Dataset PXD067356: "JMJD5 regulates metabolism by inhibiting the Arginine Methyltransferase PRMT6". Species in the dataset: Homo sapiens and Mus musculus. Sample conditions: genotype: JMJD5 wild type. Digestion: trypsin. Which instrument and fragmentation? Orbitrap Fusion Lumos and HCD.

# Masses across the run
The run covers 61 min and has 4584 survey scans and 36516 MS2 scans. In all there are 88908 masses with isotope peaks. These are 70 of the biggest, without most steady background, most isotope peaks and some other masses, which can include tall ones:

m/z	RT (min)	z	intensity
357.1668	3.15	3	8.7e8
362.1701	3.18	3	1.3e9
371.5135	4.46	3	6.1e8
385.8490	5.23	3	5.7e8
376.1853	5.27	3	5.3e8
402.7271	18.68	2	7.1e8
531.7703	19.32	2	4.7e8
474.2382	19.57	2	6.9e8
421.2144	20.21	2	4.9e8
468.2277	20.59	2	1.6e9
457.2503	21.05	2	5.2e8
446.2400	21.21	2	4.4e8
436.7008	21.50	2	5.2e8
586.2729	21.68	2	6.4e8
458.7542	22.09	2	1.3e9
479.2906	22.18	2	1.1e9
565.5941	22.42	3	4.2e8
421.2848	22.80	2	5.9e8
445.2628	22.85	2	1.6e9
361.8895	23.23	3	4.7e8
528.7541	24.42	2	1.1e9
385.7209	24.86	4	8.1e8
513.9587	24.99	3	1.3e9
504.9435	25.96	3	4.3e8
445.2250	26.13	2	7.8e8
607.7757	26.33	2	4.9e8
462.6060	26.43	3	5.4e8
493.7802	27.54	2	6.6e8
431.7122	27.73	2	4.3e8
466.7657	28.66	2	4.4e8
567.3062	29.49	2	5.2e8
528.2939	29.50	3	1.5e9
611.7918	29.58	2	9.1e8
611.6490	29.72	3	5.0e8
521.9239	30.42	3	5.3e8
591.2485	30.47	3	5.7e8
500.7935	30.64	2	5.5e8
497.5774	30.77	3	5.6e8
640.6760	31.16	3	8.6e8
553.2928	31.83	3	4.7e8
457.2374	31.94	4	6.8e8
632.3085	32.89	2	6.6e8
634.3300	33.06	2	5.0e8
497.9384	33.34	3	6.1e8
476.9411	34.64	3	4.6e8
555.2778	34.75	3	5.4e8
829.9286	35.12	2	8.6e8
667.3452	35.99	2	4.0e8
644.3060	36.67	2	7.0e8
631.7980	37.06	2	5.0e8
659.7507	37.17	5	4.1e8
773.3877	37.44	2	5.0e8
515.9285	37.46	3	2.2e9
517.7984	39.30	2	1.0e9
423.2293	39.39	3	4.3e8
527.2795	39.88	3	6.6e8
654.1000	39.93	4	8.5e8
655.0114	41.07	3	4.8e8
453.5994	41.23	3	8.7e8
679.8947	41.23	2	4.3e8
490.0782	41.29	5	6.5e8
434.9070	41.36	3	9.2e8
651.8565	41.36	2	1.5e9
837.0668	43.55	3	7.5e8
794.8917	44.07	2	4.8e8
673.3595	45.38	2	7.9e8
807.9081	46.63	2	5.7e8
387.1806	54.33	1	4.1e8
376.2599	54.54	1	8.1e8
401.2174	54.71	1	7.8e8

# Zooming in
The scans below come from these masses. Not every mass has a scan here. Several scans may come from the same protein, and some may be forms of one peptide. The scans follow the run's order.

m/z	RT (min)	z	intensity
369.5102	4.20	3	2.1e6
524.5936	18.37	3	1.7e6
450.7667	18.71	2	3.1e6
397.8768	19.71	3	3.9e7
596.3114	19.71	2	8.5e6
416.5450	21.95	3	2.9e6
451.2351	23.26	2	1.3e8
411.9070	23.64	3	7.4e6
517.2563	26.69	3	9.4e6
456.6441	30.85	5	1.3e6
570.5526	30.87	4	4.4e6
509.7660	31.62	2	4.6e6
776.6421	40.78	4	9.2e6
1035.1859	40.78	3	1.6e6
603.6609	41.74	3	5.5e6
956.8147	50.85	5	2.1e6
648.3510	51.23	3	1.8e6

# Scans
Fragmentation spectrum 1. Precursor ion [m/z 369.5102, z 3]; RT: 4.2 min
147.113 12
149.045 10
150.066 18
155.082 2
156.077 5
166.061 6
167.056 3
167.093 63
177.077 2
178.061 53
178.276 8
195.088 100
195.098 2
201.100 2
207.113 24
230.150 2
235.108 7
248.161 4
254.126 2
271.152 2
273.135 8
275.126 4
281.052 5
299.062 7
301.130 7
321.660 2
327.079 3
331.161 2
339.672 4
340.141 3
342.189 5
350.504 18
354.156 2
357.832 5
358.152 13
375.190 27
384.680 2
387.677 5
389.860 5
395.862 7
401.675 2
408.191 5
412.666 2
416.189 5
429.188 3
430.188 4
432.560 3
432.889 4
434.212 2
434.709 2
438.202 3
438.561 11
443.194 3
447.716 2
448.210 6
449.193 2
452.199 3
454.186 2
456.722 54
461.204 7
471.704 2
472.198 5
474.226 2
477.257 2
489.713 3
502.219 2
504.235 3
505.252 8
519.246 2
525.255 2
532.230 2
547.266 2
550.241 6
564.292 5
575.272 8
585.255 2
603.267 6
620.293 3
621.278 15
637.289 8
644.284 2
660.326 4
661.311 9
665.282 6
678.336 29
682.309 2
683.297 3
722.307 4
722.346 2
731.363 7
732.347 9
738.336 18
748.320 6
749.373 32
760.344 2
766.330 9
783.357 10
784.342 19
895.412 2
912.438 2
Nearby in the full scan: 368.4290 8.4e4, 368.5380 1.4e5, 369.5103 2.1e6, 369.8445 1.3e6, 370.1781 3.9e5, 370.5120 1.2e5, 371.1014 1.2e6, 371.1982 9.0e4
Best candidate: GHYANRC(cam)TK (99%)
Peak identities:
195.09 b2
167.09 a2
456.72 y7++
749.37 y6
678.34 y5
375.19 y6++
207.11 int. YA-CO
350.50 y8+++
358.15 b3
147.11 y1
661.31 y5-NH3
732.35 y6-NH3
505.25 int. YANR
273.14 int. HY-CO
301.13 int. HY
731.36 y6-H2O
235.11 int. YA
448.21 y7-NH3++
342.19 int. ANR
472.20 b8-NH3++
408.19 y3
564.29 y4
430.19 b7++
660.33 y5-H2O
248.16 y2
339.67 y5++
340.14 b3-H2O
429.19 b4
271.15 int. NR
547.27 y4-NH3
532.23 int. NRC(cam)T
502.22 int. ANRC(cam)
177.08 b2-H2O
525.26 y8++
912.44 y7
230.15 y2-H2O
447.72 y7-H2O++
895.41 y7-NH3
682.31 b6-NH3
471.70 b8-H2O++
331.16 y5-NH3++

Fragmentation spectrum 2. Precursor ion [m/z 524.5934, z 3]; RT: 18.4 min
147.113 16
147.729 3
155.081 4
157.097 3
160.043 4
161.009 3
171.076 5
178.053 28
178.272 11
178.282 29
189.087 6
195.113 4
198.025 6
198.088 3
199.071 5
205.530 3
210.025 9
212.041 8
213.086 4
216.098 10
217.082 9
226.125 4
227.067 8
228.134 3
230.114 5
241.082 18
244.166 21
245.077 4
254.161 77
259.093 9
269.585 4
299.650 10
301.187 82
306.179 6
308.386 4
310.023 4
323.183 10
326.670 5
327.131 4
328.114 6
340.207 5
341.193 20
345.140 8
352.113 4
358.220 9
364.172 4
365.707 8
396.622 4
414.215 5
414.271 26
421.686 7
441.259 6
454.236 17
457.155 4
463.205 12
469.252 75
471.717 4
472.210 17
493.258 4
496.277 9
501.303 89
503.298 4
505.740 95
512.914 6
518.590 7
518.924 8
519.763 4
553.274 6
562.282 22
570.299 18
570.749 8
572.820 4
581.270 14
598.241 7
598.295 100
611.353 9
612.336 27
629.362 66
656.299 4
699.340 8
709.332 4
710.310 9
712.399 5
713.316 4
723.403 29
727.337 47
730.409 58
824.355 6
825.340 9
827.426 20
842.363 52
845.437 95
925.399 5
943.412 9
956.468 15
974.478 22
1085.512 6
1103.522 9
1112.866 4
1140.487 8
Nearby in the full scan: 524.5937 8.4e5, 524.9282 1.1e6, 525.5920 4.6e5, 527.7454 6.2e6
Best candidate: RPSQEEDTQSIGPK (99%)
Peak identities:
598.30 b5
845.44 y8
501.30 y5
301.19 y3
254.16 b2
469.25 b4
629.36 y6
730.41 y7
842.36 b7
727.34 b6
612.34 y6-NH3
414.27 y4
974.48 y9
244.17 y2
341.19 b3
827.43 y8-H2O
241.08 int. EE-H2O
570.30 a5
472.21 b8++
147.11 y1
956.47 y9-H2O
581.27 b5-NH3
463.21 b8-H2O++
323.18 b3-H2O
299.65 b5++
216.10 int. SQ
943.41 b8
259.09 int. EE
710.31 b6-NH3
611.35 y6-H2O
217.08 int. DT
1103.52 y10
825.34 b7-NH3
518.92 p-H2O+++ isotope
570.75 b10-H2O++
1140.49 b10-H2O
365.71 y7++
699.34 a6
345.14 int. SQE
227.07 int. ED-H2O
421.69 b7++
518.59 p-H2O+++
1085.51 y10-H2O
306.18 y6-H2O++
189.09 int. DT-CO
441.26 a4
824.36 b7-H2O
230.11 int. TQ
414.22 y8-H2O++
199.07 int. DT-H2O
712.40 y7-H2O
925.40 b8-H2O
245.08 int. ED
226.13 b4-H2O++
327.13 int. SQE-H2O
656.30 b12-NH3++
364.17 b6++
709.33 b6-H2O
155.08 int. GP
198.09 int. SQ-H2O

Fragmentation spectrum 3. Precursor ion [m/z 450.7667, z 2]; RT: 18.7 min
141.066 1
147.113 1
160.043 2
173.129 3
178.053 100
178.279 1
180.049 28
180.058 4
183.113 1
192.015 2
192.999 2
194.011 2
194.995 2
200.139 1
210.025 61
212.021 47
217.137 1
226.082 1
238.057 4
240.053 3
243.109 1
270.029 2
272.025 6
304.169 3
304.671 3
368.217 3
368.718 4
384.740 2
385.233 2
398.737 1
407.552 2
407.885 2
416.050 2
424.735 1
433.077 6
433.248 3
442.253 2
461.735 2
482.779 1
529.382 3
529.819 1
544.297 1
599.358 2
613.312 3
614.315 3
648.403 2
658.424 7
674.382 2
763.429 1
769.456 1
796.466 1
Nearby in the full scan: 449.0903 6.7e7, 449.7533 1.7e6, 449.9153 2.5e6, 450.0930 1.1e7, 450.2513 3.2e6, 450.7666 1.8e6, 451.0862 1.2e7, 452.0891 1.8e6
Best candidate: NQELRIK (90%)
Peak identities:
658.42 y5
529.38 y4
442.25 p-NH3++
385.23 y6-NH3++
384.74 y6-H2O++
226.08 b2-NH3
147.11 y1
243.11 b2
769.46 y6-NH3

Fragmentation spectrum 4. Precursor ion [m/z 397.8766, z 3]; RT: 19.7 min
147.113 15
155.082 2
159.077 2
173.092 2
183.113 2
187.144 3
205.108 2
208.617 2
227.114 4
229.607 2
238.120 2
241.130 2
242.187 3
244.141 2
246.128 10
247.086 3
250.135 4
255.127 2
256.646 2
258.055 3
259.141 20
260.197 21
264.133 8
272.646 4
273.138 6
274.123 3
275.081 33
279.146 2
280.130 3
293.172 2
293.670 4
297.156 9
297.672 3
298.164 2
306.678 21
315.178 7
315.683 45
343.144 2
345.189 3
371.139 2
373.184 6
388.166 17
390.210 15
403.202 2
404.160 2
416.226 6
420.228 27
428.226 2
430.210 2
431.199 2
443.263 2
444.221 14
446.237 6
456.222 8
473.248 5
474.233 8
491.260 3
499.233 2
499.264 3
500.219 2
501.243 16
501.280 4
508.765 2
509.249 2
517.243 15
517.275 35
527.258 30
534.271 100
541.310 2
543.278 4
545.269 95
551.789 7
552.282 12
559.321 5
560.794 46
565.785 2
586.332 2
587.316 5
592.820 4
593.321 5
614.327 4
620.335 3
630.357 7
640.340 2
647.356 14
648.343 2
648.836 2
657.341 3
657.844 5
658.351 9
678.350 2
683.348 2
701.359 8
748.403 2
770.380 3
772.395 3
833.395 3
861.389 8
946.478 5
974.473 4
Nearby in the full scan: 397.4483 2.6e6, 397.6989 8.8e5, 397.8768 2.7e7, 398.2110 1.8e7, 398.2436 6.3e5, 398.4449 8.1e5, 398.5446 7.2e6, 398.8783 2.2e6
Best candidate: ASRETINC(cam)LK (99%)
Peak identities:
534.27 y4
545.27 b5
560.79 y9++
517.28 y8++
275.08 int. NC(cam)
527.26 b5-H2O
420.23 y3
260.20 y2
388.17 int. INC(cam)
517.24 y4-NH3
147.11 y1
647.36 y5
444.22 b4
552.28 y9-NH3++
246.13 int. C(cam)L-CO
658.35 b6
474.23 int. SRET
264.13 b5-H2O++
551.79 y9-H2O++
315.18 b3
630.36 a6
416.23 a4
373.18 int. SRE
273.14 b5++
345.19 y8+++
247.09 int. NC(cam)-CO
242.19 y2-H2O
772.40 b7
274.12 int. C(cam)L
403.20 y3-NH3
159.08 b2
508.77 y8-NH3++
748.40 y6
640.34 b6-H2O
244.14 int. SR

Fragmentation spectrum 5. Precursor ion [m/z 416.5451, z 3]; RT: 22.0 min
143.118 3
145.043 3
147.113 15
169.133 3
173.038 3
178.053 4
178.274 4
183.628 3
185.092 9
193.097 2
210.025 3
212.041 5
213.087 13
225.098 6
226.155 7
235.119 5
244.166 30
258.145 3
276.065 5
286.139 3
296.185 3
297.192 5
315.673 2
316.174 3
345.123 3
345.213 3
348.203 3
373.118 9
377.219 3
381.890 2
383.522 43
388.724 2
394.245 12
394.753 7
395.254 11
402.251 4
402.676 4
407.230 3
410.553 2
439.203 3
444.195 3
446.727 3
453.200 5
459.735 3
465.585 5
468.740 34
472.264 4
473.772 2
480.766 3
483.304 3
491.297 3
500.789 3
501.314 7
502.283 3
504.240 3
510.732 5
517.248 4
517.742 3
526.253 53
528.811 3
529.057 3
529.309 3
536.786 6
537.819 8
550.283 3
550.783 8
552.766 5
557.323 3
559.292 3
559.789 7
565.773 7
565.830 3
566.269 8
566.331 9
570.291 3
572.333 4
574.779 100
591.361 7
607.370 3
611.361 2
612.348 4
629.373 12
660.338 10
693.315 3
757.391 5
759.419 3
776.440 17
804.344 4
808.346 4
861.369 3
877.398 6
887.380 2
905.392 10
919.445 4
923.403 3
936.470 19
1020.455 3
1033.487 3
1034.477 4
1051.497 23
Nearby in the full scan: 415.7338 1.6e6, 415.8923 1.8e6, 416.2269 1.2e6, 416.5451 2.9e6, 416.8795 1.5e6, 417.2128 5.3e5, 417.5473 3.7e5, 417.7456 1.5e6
Best candidate: VPDC(cam)FQRTPK (99%)
Peak identities:
574.78 y9++
526.25 y8++
383.52 y9+++
468.74 y7++
244.17 y2
1051.50 y8
936.47 y7
776.44 y6
147.11 y1
213.09 int. PD
629.37 y5
185.09 int. PD-CO
373.12 int. PDC(cam)
566.27 y9-NH3++
226.16 y2-H2O
501.31 y4
565.77 y9-H2O++
276.07 int. DC(cam)
517.25 y8-H2O++
919.45 y7-NH3
1034.48 y8-NH3
612.35 y5-NH3
804.34 int. PDC(cam)FQR
517.74 y8-NH3++
169.13 a2
759.42 y6-NH3
345.21 y3
1033.49 y8-H2O
459.74 y7-H2O++
483.30 y4-H2O
388.72 y6++
611.36 y5-H2O

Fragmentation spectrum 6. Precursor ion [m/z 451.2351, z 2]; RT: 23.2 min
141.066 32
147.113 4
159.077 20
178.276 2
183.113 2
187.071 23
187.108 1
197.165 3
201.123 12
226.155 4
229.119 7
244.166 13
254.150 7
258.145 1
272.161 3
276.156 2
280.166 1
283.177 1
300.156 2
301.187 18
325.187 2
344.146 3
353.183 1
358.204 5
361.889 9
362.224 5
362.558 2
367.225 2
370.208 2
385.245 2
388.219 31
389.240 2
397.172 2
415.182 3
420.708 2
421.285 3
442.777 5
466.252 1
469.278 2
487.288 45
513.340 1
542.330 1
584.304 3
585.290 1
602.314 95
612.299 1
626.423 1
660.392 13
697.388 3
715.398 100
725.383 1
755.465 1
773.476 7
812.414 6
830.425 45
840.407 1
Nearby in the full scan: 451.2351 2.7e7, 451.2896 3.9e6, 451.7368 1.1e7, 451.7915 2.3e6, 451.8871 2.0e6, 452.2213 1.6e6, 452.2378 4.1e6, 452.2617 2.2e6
Best candidate: no peptide assigned

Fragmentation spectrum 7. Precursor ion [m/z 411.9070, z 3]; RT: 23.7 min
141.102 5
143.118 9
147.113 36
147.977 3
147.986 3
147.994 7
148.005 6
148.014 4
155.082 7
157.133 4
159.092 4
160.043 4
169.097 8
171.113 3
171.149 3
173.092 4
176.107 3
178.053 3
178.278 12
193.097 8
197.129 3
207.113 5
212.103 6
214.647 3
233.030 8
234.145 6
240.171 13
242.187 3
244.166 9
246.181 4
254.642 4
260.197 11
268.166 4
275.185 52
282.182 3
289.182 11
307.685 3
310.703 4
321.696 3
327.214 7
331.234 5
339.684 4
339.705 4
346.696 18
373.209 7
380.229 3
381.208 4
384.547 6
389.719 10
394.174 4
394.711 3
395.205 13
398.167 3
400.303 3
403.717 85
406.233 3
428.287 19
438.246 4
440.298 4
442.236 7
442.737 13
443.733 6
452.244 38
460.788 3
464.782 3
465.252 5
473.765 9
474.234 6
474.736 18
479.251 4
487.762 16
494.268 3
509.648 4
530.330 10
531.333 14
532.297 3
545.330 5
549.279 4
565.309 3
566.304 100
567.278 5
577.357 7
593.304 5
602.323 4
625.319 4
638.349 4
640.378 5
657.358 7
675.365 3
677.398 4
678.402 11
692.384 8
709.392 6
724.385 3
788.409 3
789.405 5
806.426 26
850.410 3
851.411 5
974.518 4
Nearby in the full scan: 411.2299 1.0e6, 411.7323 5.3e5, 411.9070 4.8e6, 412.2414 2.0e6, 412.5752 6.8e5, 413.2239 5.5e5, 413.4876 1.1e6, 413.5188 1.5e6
Best candidate: GLRLHDNPALK (99%)
Peak identities:
403.72 b7++
452.24 b8++
147.11 y1
806.43 b7
428.29 y4
346.70 b6++
487.76 b9++
395.21 b7-NH3++
289.18 b5++
260.20 y2
143.12 a2
169.10 int. PA
692.38 b6
657.36 y6
327.21 b3
577.36 b5
443.73 b8-NH3++
212.10 int. NP
141.10 int. PA-CO
789.41 b7-NH3
331.23 y3
974.52 b9
440.30 b4
479.25 b9-NH3++
282.18 int. PAL
242.19 y2-H2O
214.65 y4++
394.71 b7-H2O++
788.41 b7-H2O
398.17 int. DNPA
406.23 p-NH3+++
171.11 b2

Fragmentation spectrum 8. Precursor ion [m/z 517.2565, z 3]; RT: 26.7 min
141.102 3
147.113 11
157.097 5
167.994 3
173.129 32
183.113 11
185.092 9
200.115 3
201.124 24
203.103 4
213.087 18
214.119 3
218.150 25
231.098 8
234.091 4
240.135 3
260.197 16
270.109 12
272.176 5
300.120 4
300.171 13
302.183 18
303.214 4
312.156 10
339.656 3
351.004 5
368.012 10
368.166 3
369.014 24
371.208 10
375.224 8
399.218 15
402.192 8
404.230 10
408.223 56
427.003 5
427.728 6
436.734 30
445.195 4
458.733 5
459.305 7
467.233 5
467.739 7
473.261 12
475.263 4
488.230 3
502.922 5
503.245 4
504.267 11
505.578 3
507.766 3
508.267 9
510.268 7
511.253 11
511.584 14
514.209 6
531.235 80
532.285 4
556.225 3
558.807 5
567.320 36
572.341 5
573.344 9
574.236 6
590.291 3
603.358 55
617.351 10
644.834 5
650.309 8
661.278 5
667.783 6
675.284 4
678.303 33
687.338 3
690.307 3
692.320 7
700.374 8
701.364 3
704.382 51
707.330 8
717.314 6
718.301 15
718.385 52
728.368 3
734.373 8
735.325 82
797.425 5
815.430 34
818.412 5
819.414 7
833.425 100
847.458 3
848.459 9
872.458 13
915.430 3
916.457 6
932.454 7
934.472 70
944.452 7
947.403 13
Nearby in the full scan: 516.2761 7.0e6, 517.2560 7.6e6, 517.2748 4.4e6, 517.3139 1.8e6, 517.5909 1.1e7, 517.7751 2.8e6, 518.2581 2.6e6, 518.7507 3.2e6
Best candidate: (carb)-RMAEFGPDSGGRVK (75%)
Peak identities:
735.33 b6
531.24 b4
408.22 y8++
603.36 y6
718.39 y7
815.43 y8
678.30 b5
436.73 y9++
213.09 int. PD
302.18 y6++
399.22 y8-H2O++
718.30 b6-NH3
511.58 p-NH3+++
872.46 y9
947.40 b8
270.11 int. GPD
147.11 y1
511.25 p-H2O+++
185.09 int. PD-CO
707.33 a6
402.19 b3
700.37 y7-H2O
650.31 a5
510.27 y10++
459.31 y4
427.73 y9-H2O++
514.21 b4-NH3
717.31 b6-H2O
797.43 y8-H2O
661.28 b5-NH3
300.12 int. PDS
339.66 b5++
368.17 b6++
200.12 b1
701.36 y7-NH3

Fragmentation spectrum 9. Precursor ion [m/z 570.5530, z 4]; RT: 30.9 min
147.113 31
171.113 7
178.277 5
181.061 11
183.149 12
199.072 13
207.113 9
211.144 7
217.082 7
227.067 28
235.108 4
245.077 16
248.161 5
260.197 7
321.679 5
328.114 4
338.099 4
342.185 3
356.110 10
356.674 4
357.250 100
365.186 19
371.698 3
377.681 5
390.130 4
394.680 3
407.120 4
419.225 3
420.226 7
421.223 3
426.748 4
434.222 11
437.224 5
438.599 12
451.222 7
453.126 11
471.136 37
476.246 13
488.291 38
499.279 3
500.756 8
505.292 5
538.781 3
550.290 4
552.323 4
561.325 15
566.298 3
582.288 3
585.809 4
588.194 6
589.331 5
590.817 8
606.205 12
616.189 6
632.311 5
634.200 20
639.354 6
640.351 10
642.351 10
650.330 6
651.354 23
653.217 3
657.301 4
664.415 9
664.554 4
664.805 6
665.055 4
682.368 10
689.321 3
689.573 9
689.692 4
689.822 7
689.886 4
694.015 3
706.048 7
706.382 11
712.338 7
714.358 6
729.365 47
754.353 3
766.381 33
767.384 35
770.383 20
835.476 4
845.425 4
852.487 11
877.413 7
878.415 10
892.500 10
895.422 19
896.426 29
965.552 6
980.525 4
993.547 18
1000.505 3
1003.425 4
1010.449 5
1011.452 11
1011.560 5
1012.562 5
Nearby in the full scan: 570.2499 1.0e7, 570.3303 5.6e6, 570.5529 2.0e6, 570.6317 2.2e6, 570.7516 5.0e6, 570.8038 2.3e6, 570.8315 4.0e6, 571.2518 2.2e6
Best candidate: YAEHRMLVVAEQPLHAMRK (99%)
Peak identities:
147.11 y1
852.49 y7
706.38 y18+++ isotope
640.35 y11++
682.37 y17+++
642.35 y5
207.11 a2
590.82 y10++
500.76 b8++
451.22 b7++
706.05 y18+++
650.33 b11++
714.36 b12++
639.35 y16+++
505.29 y4
321.68 y5++
689.89 y12++
426.75 y7++
235.11 b2
585.81 b10++
550.29 b9++
1000.51 b8
566.30 p-NH3++++
394.68 b6++
Further peaks fit a co-eluting peptide: EDEDYMPIK (2+), giving b2 245.08, y2 260.20, y3 357.25, y4 488.29, y5 651.35, y6 766.38, y7 895.42, y8 1010.45

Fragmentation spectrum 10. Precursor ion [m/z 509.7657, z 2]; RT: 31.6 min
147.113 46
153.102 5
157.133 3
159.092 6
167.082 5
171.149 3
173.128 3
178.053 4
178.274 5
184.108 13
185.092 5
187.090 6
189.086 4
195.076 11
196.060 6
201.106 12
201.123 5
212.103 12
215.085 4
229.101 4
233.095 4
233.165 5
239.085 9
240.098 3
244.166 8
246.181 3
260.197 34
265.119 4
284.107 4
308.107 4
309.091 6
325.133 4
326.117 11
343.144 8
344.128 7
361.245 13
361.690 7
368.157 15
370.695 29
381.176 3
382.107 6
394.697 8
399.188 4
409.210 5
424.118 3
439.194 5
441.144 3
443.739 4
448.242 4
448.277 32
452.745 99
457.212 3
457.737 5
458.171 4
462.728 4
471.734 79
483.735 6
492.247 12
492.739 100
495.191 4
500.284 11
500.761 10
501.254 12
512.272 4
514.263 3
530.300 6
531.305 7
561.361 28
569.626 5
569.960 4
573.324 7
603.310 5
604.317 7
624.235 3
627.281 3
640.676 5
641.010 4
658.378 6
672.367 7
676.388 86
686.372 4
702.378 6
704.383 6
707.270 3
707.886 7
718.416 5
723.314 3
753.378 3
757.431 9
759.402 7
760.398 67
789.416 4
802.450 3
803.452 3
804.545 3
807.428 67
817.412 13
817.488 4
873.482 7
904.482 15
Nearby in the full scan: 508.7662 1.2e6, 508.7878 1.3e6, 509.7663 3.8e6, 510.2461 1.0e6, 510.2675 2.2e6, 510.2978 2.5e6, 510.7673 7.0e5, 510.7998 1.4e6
Best candidate: NPMDLSTIK (99%)
Peak identities:
452.75 y8++
676.39 y6
807.43 y7
147.11 y1
260.20 y2
448.28 y4
561.36 y5
904.48 y8
361.25 y3
184.11 a2
212.10 b2
501.25 p-NH3++
201.11 int. PM-CO
195.08 b2-NH3
326.12 b3-NH3
500.76 p-H2O++
343.14 b3
344.13 int. PMD
658.38 y6-H2O
201.12 int. LS
189.09 int. ST
229.10 int. PM
789.42 y7-H2O
443.74 y8-H2O++
458.17 b4
325.13 b3-H2O
173.13 int. LS-CO
441.14 b4-NH3
457.21 int. PMDL

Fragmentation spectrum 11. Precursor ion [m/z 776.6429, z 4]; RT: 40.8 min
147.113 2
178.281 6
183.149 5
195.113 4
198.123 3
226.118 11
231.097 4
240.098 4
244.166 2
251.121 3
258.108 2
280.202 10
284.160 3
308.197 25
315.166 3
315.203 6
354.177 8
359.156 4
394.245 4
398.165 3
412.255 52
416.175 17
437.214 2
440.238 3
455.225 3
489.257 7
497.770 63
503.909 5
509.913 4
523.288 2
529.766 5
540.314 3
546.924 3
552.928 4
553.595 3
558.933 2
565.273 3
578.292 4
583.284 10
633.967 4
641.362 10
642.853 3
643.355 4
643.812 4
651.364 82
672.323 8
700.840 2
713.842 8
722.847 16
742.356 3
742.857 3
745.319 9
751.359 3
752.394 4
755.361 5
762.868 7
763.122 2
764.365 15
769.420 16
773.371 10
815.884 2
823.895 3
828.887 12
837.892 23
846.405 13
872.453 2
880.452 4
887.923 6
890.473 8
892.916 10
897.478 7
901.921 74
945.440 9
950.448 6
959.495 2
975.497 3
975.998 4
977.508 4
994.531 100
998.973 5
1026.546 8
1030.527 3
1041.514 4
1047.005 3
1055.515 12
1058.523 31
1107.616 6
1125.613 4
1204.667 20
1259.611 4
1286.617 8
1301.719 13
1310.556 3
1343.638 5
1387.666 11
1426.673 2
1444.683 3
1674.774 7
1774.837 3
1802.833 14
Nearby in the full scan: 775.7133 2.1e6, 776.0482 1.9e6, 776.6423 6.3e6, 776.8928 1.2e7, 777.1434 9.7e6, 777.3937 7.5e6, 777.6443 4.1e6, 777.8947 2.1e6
Best candidate: FMHPRFELPMGTTEQPPLPQQTQPPAK (99%)
Peak identities:
994.53 y9
651.36 y12++
901.92 b15++
497.77 y9++
412.26 y4
1058.52 b8
308.20 int. PPL
837.89 b14++
1204.67 y11
416.18 b3
769.42 y7
722.85 b12++
764.37 b13-H2O++
1802.83 b15
1301.72 y12
1055.52 b18++
828.89 b14-H2O++
226.12 int. QP
641.36 y6
773.37 b13++
892.92 b15-H2O++
583.28 int. PQQTQ
945.44 b7
713.84 b12-H2O++
1286.62 b10
672.32 b11++
354.18 int. PQQ
1674.77 b14
489.26 y9-NH3++
897.48 y8
950.45 b16++
315.20 y3
1107.62 y10
998.97 b17++
1343.64 b11
529.77 b8++
977.51 y9-NH3
643.81 b10++
240.10 int. EQ-H2O
195.11 int. PP
880.45 y8-NH3
578.29 b9++
633.97 b16+++
231.10 int. TE
359.16 int. TEQ
394.25 y4-H2O
752.39 y7-NH3
643.36 int. PRFEL
1444.68 b12
540.31 y5
642.85 y12-NH3++
398.17 b3-H2O
1047.01 b18-NH3++
1030.53 a8
455.23 int. PQQT
1774.84 a15
198.12 int. QP-CO
251.12 a2
440.24 y8-H2O++
147.11 y1
523.29 y5-NH3
258.11 int. EQ
1426.67 b12-H2O
558.93 b14+++
872.45 y16-NH3++

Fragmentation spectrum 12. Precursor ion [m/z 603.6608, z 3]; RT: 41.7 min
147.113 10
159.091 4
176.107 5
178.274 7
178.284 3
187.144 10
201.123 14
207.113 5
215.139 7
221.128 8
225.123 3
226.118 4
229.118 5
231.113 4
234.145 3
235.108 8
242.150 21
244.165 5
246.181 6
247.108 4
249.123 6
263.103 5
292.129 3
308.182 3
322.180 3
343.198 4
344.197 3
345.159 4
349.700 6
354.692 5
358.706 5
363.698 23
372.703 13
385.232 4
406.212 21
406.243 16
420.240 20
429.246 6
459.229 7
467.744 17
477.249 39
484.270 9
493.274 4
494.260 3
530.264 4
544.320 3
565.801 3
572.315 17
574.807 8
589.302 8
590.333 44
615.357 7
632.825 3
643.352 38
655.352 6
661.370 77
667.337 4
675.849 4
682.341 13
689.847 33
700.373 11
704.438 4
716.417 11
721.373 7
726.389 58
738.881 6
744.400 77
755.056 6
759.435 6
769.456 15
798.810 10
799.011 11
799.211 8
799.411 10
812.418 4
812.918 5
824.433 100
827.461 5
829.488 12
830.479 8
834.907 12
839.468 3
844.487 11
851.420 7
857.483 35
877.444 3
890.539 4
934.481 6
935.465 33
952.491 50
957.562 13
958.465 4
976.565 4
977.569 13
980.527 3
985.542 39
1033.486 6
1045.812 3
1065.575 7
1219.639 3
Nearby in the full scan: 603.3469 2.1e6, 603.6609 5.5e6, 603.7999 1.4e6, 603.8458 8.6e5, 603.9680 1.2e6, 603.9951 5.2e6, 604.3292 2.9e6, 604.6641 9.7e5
Best candidate: GRSGTLATLQYALAC(cam)VK (98%)
Peak identities:
824.43 y7
661.37 y6
744.40 b8
952.49 y8
590.33 y5
477.25 y4
985.54 b10
643.35 b7
857.48 b9
935.47 y8-NH3
363.70 b8-H2O++
406.21 y3
242.15 int. LQ
420.24 b9-H2O++
572.32 b6
372.70 b8++
829.49 a9
147.11 y1
187.14 int. TL-CO
484.27 b10-H2O++
574.81 b11++
235.11 int. YA
615.36 a7
215.14 int. TL
459.23 b5
1065.58 y9
246.18 y2
429.25 b9++
207.11 int. YA-CO
345.16 int. LAC(cam)
493.27 b10++
343.20 int. TLQ
565.80 b11-H2O++
839.47 b9-H2O
1219.64 b12
322.18 b7++
292.13 int. QY
544.32 a6

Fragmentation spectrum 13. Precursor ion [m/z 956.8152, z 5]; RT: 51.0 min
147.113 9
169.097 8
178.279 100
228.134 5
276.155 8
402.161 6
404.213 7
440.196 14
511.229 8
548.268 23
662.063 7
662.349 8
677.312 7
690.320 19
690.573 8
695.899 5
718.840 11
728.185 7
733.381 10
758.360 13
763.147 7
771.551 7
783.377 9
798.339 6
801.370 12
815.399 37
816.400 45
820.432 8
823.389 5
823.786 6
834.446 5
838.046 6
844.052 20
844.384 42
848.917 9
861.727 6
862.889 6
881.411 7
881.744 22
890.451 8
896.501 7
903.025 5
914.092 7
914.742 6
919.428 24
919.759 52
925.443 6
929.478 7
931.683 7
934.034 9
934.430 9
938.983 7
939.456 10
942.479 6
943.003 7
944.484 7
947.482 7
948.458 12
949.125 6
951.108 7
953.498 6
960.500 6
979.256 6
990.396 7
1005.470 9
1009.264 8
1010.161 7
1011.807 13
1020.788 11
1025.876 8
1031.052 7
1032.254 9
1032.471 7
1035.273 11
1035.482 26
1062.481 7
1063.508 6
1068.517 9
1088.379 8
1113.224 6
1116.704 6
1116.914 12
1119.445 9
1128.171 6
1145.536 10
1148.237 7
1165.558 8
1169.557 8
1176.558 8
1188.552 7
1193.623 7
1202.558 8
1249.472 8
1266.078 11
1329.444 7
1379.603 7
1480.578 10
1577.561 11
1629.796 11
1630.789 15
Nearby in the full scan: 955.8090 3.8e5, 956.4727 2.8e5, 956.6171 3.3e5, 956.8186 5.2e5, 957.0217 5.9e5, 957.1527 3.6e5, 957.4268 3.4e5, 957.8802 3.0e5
Best candidate: unidentified

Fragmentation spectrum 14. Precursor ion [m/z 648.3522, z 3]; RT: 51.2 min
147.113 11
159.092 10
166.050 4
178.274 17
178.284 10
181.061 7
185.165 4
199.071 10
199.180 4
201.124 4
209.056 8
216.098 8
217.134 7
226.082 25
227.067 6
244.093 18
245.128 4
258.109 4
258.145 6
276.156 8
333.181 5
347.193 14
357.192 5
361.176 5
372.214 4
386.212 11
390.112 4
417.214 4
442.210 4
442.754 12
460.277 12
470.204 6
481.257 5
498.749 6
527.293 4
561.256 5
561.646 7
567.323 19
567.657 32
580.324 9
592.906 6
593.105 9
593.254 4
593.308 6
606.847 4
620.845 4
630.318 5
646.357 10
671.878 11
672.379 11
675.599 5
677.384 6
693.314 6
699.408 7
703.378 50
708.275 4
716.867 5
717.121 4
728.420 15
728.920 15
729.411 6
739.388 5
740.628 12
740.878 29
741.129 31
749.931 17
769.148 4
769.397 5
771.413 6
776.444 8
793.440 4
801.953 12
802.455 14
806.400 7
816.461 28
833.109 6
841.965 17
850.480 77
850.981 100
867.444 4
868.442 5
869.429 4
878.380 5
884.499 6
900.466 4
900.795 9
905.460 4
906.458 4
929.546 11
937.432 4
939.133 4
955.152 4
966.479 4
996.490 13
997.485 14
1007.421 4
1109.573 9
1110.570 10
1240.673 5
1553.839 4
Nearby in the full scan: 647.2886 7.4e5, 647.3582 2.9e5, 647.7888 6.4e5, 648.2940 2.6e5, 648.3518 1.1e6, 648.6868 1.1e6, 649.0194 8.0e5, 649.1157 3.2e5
Best candidate: ENPFLRQELLGWLAEK (99%)
Peak identities:
850.98 y14++ isotope
850.48 y14++
703.38 y6
567.66 y14+++ isotope
816.46 y7
226.08 b2-H2O
567.32 y14+++
244.09 b2
841.97 y14-NH3++
728.92 y12++ isotope
728.42 y12++
802.46 y13++ isotope
997.49 b8-H2O isotope
347.19 y3
996.49 b8-H2O
801.95 y13++
460.28 y4
672.38 y11++ isotope
929.55 y8
147.11 y1
671.88 y11++
646.36 y5
1110.57 b9-H2O isotope
159.09 Imm-W
1109.57 b9-H2O
216.10 a2
276.16 y2
217.13 int. PF-CO
470.20 b4-H2O
498.75 b8-H2O++
258.15 y2-H2O
771.41 int. PFLRQE
227.07 b2-NH3
357.19 int. LGW
739.39 b6-H2O
1240.67 b10
527.29 int. LRQE
793.44 y13-NH3++
245.13 int. PF
620.85 b10++
258.11 int. QE
867.44 b7-H2O

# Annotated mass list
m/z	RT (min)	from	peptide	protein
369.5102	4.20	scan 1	GHYANRC(cam)TK	CPSF4
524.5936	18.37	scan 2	RPSQEEDTQSIGPK	CRY1
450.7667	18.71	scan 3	NQELRIK	CTNNBL1
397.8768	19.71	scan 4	ASRETINC(cam)LK	YEATS4
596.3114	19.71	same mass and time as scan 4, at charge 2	ASRETINC(cam)LK	YEATS4
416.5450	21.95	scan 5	VPDC(cam)FQRTPK	UBR5
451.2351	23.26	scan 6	unlabelled	-
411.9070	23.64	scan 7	GLRLHDNPALK	CRY1
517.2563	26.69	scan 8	(carb)-RMAEFGPDSGGRVK (uncertain)	YEATS4, if the peptide is right
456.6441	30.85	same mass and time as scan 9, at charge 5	YAEHRMLVVAEQPLHAMRK	UBR5
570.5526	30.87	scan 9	YAEHRMLVVAEQPLHAMRK	UBR5
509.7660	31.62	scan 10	NPMDLSTIK	TRIM24 (or a close relative)
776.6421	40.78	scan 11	FMHPRFELPMGTTEQPPLPQQTQPPAK	CPSF4
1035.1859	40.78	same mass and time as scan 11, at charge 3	FMHPRFELPMGTTEQPPLPQQTQPPAK	CPSF4
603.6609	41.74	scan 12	GRSGTLATLQYALAC(cam)VK	PER1
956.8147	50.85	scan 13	unlabelled	-
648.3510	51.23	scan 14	ENPFLRQELLGWLAEK	CKAP5

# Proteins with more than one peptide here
- Scans 1 and 11: 2 peptides of Cleavage and polyadenylation specificity factor subunit 4 (CPSF4, O95639). These scans cover residues 164-190 and 252-260 of its 269 residues.
- Scans 2 and 7: 2 peptides of Cryptochrome-1 (CRY1, Q16526). These scans cover residues 12-22 and 566-579 of its 586 residues.
- Scans 5 and 9: 2 peptides of E3 ubiquitin-protein ligase UBR5 (UBR5, O95071). These scans cover residues 727-736 and 2638-2656 of its 2799 residues.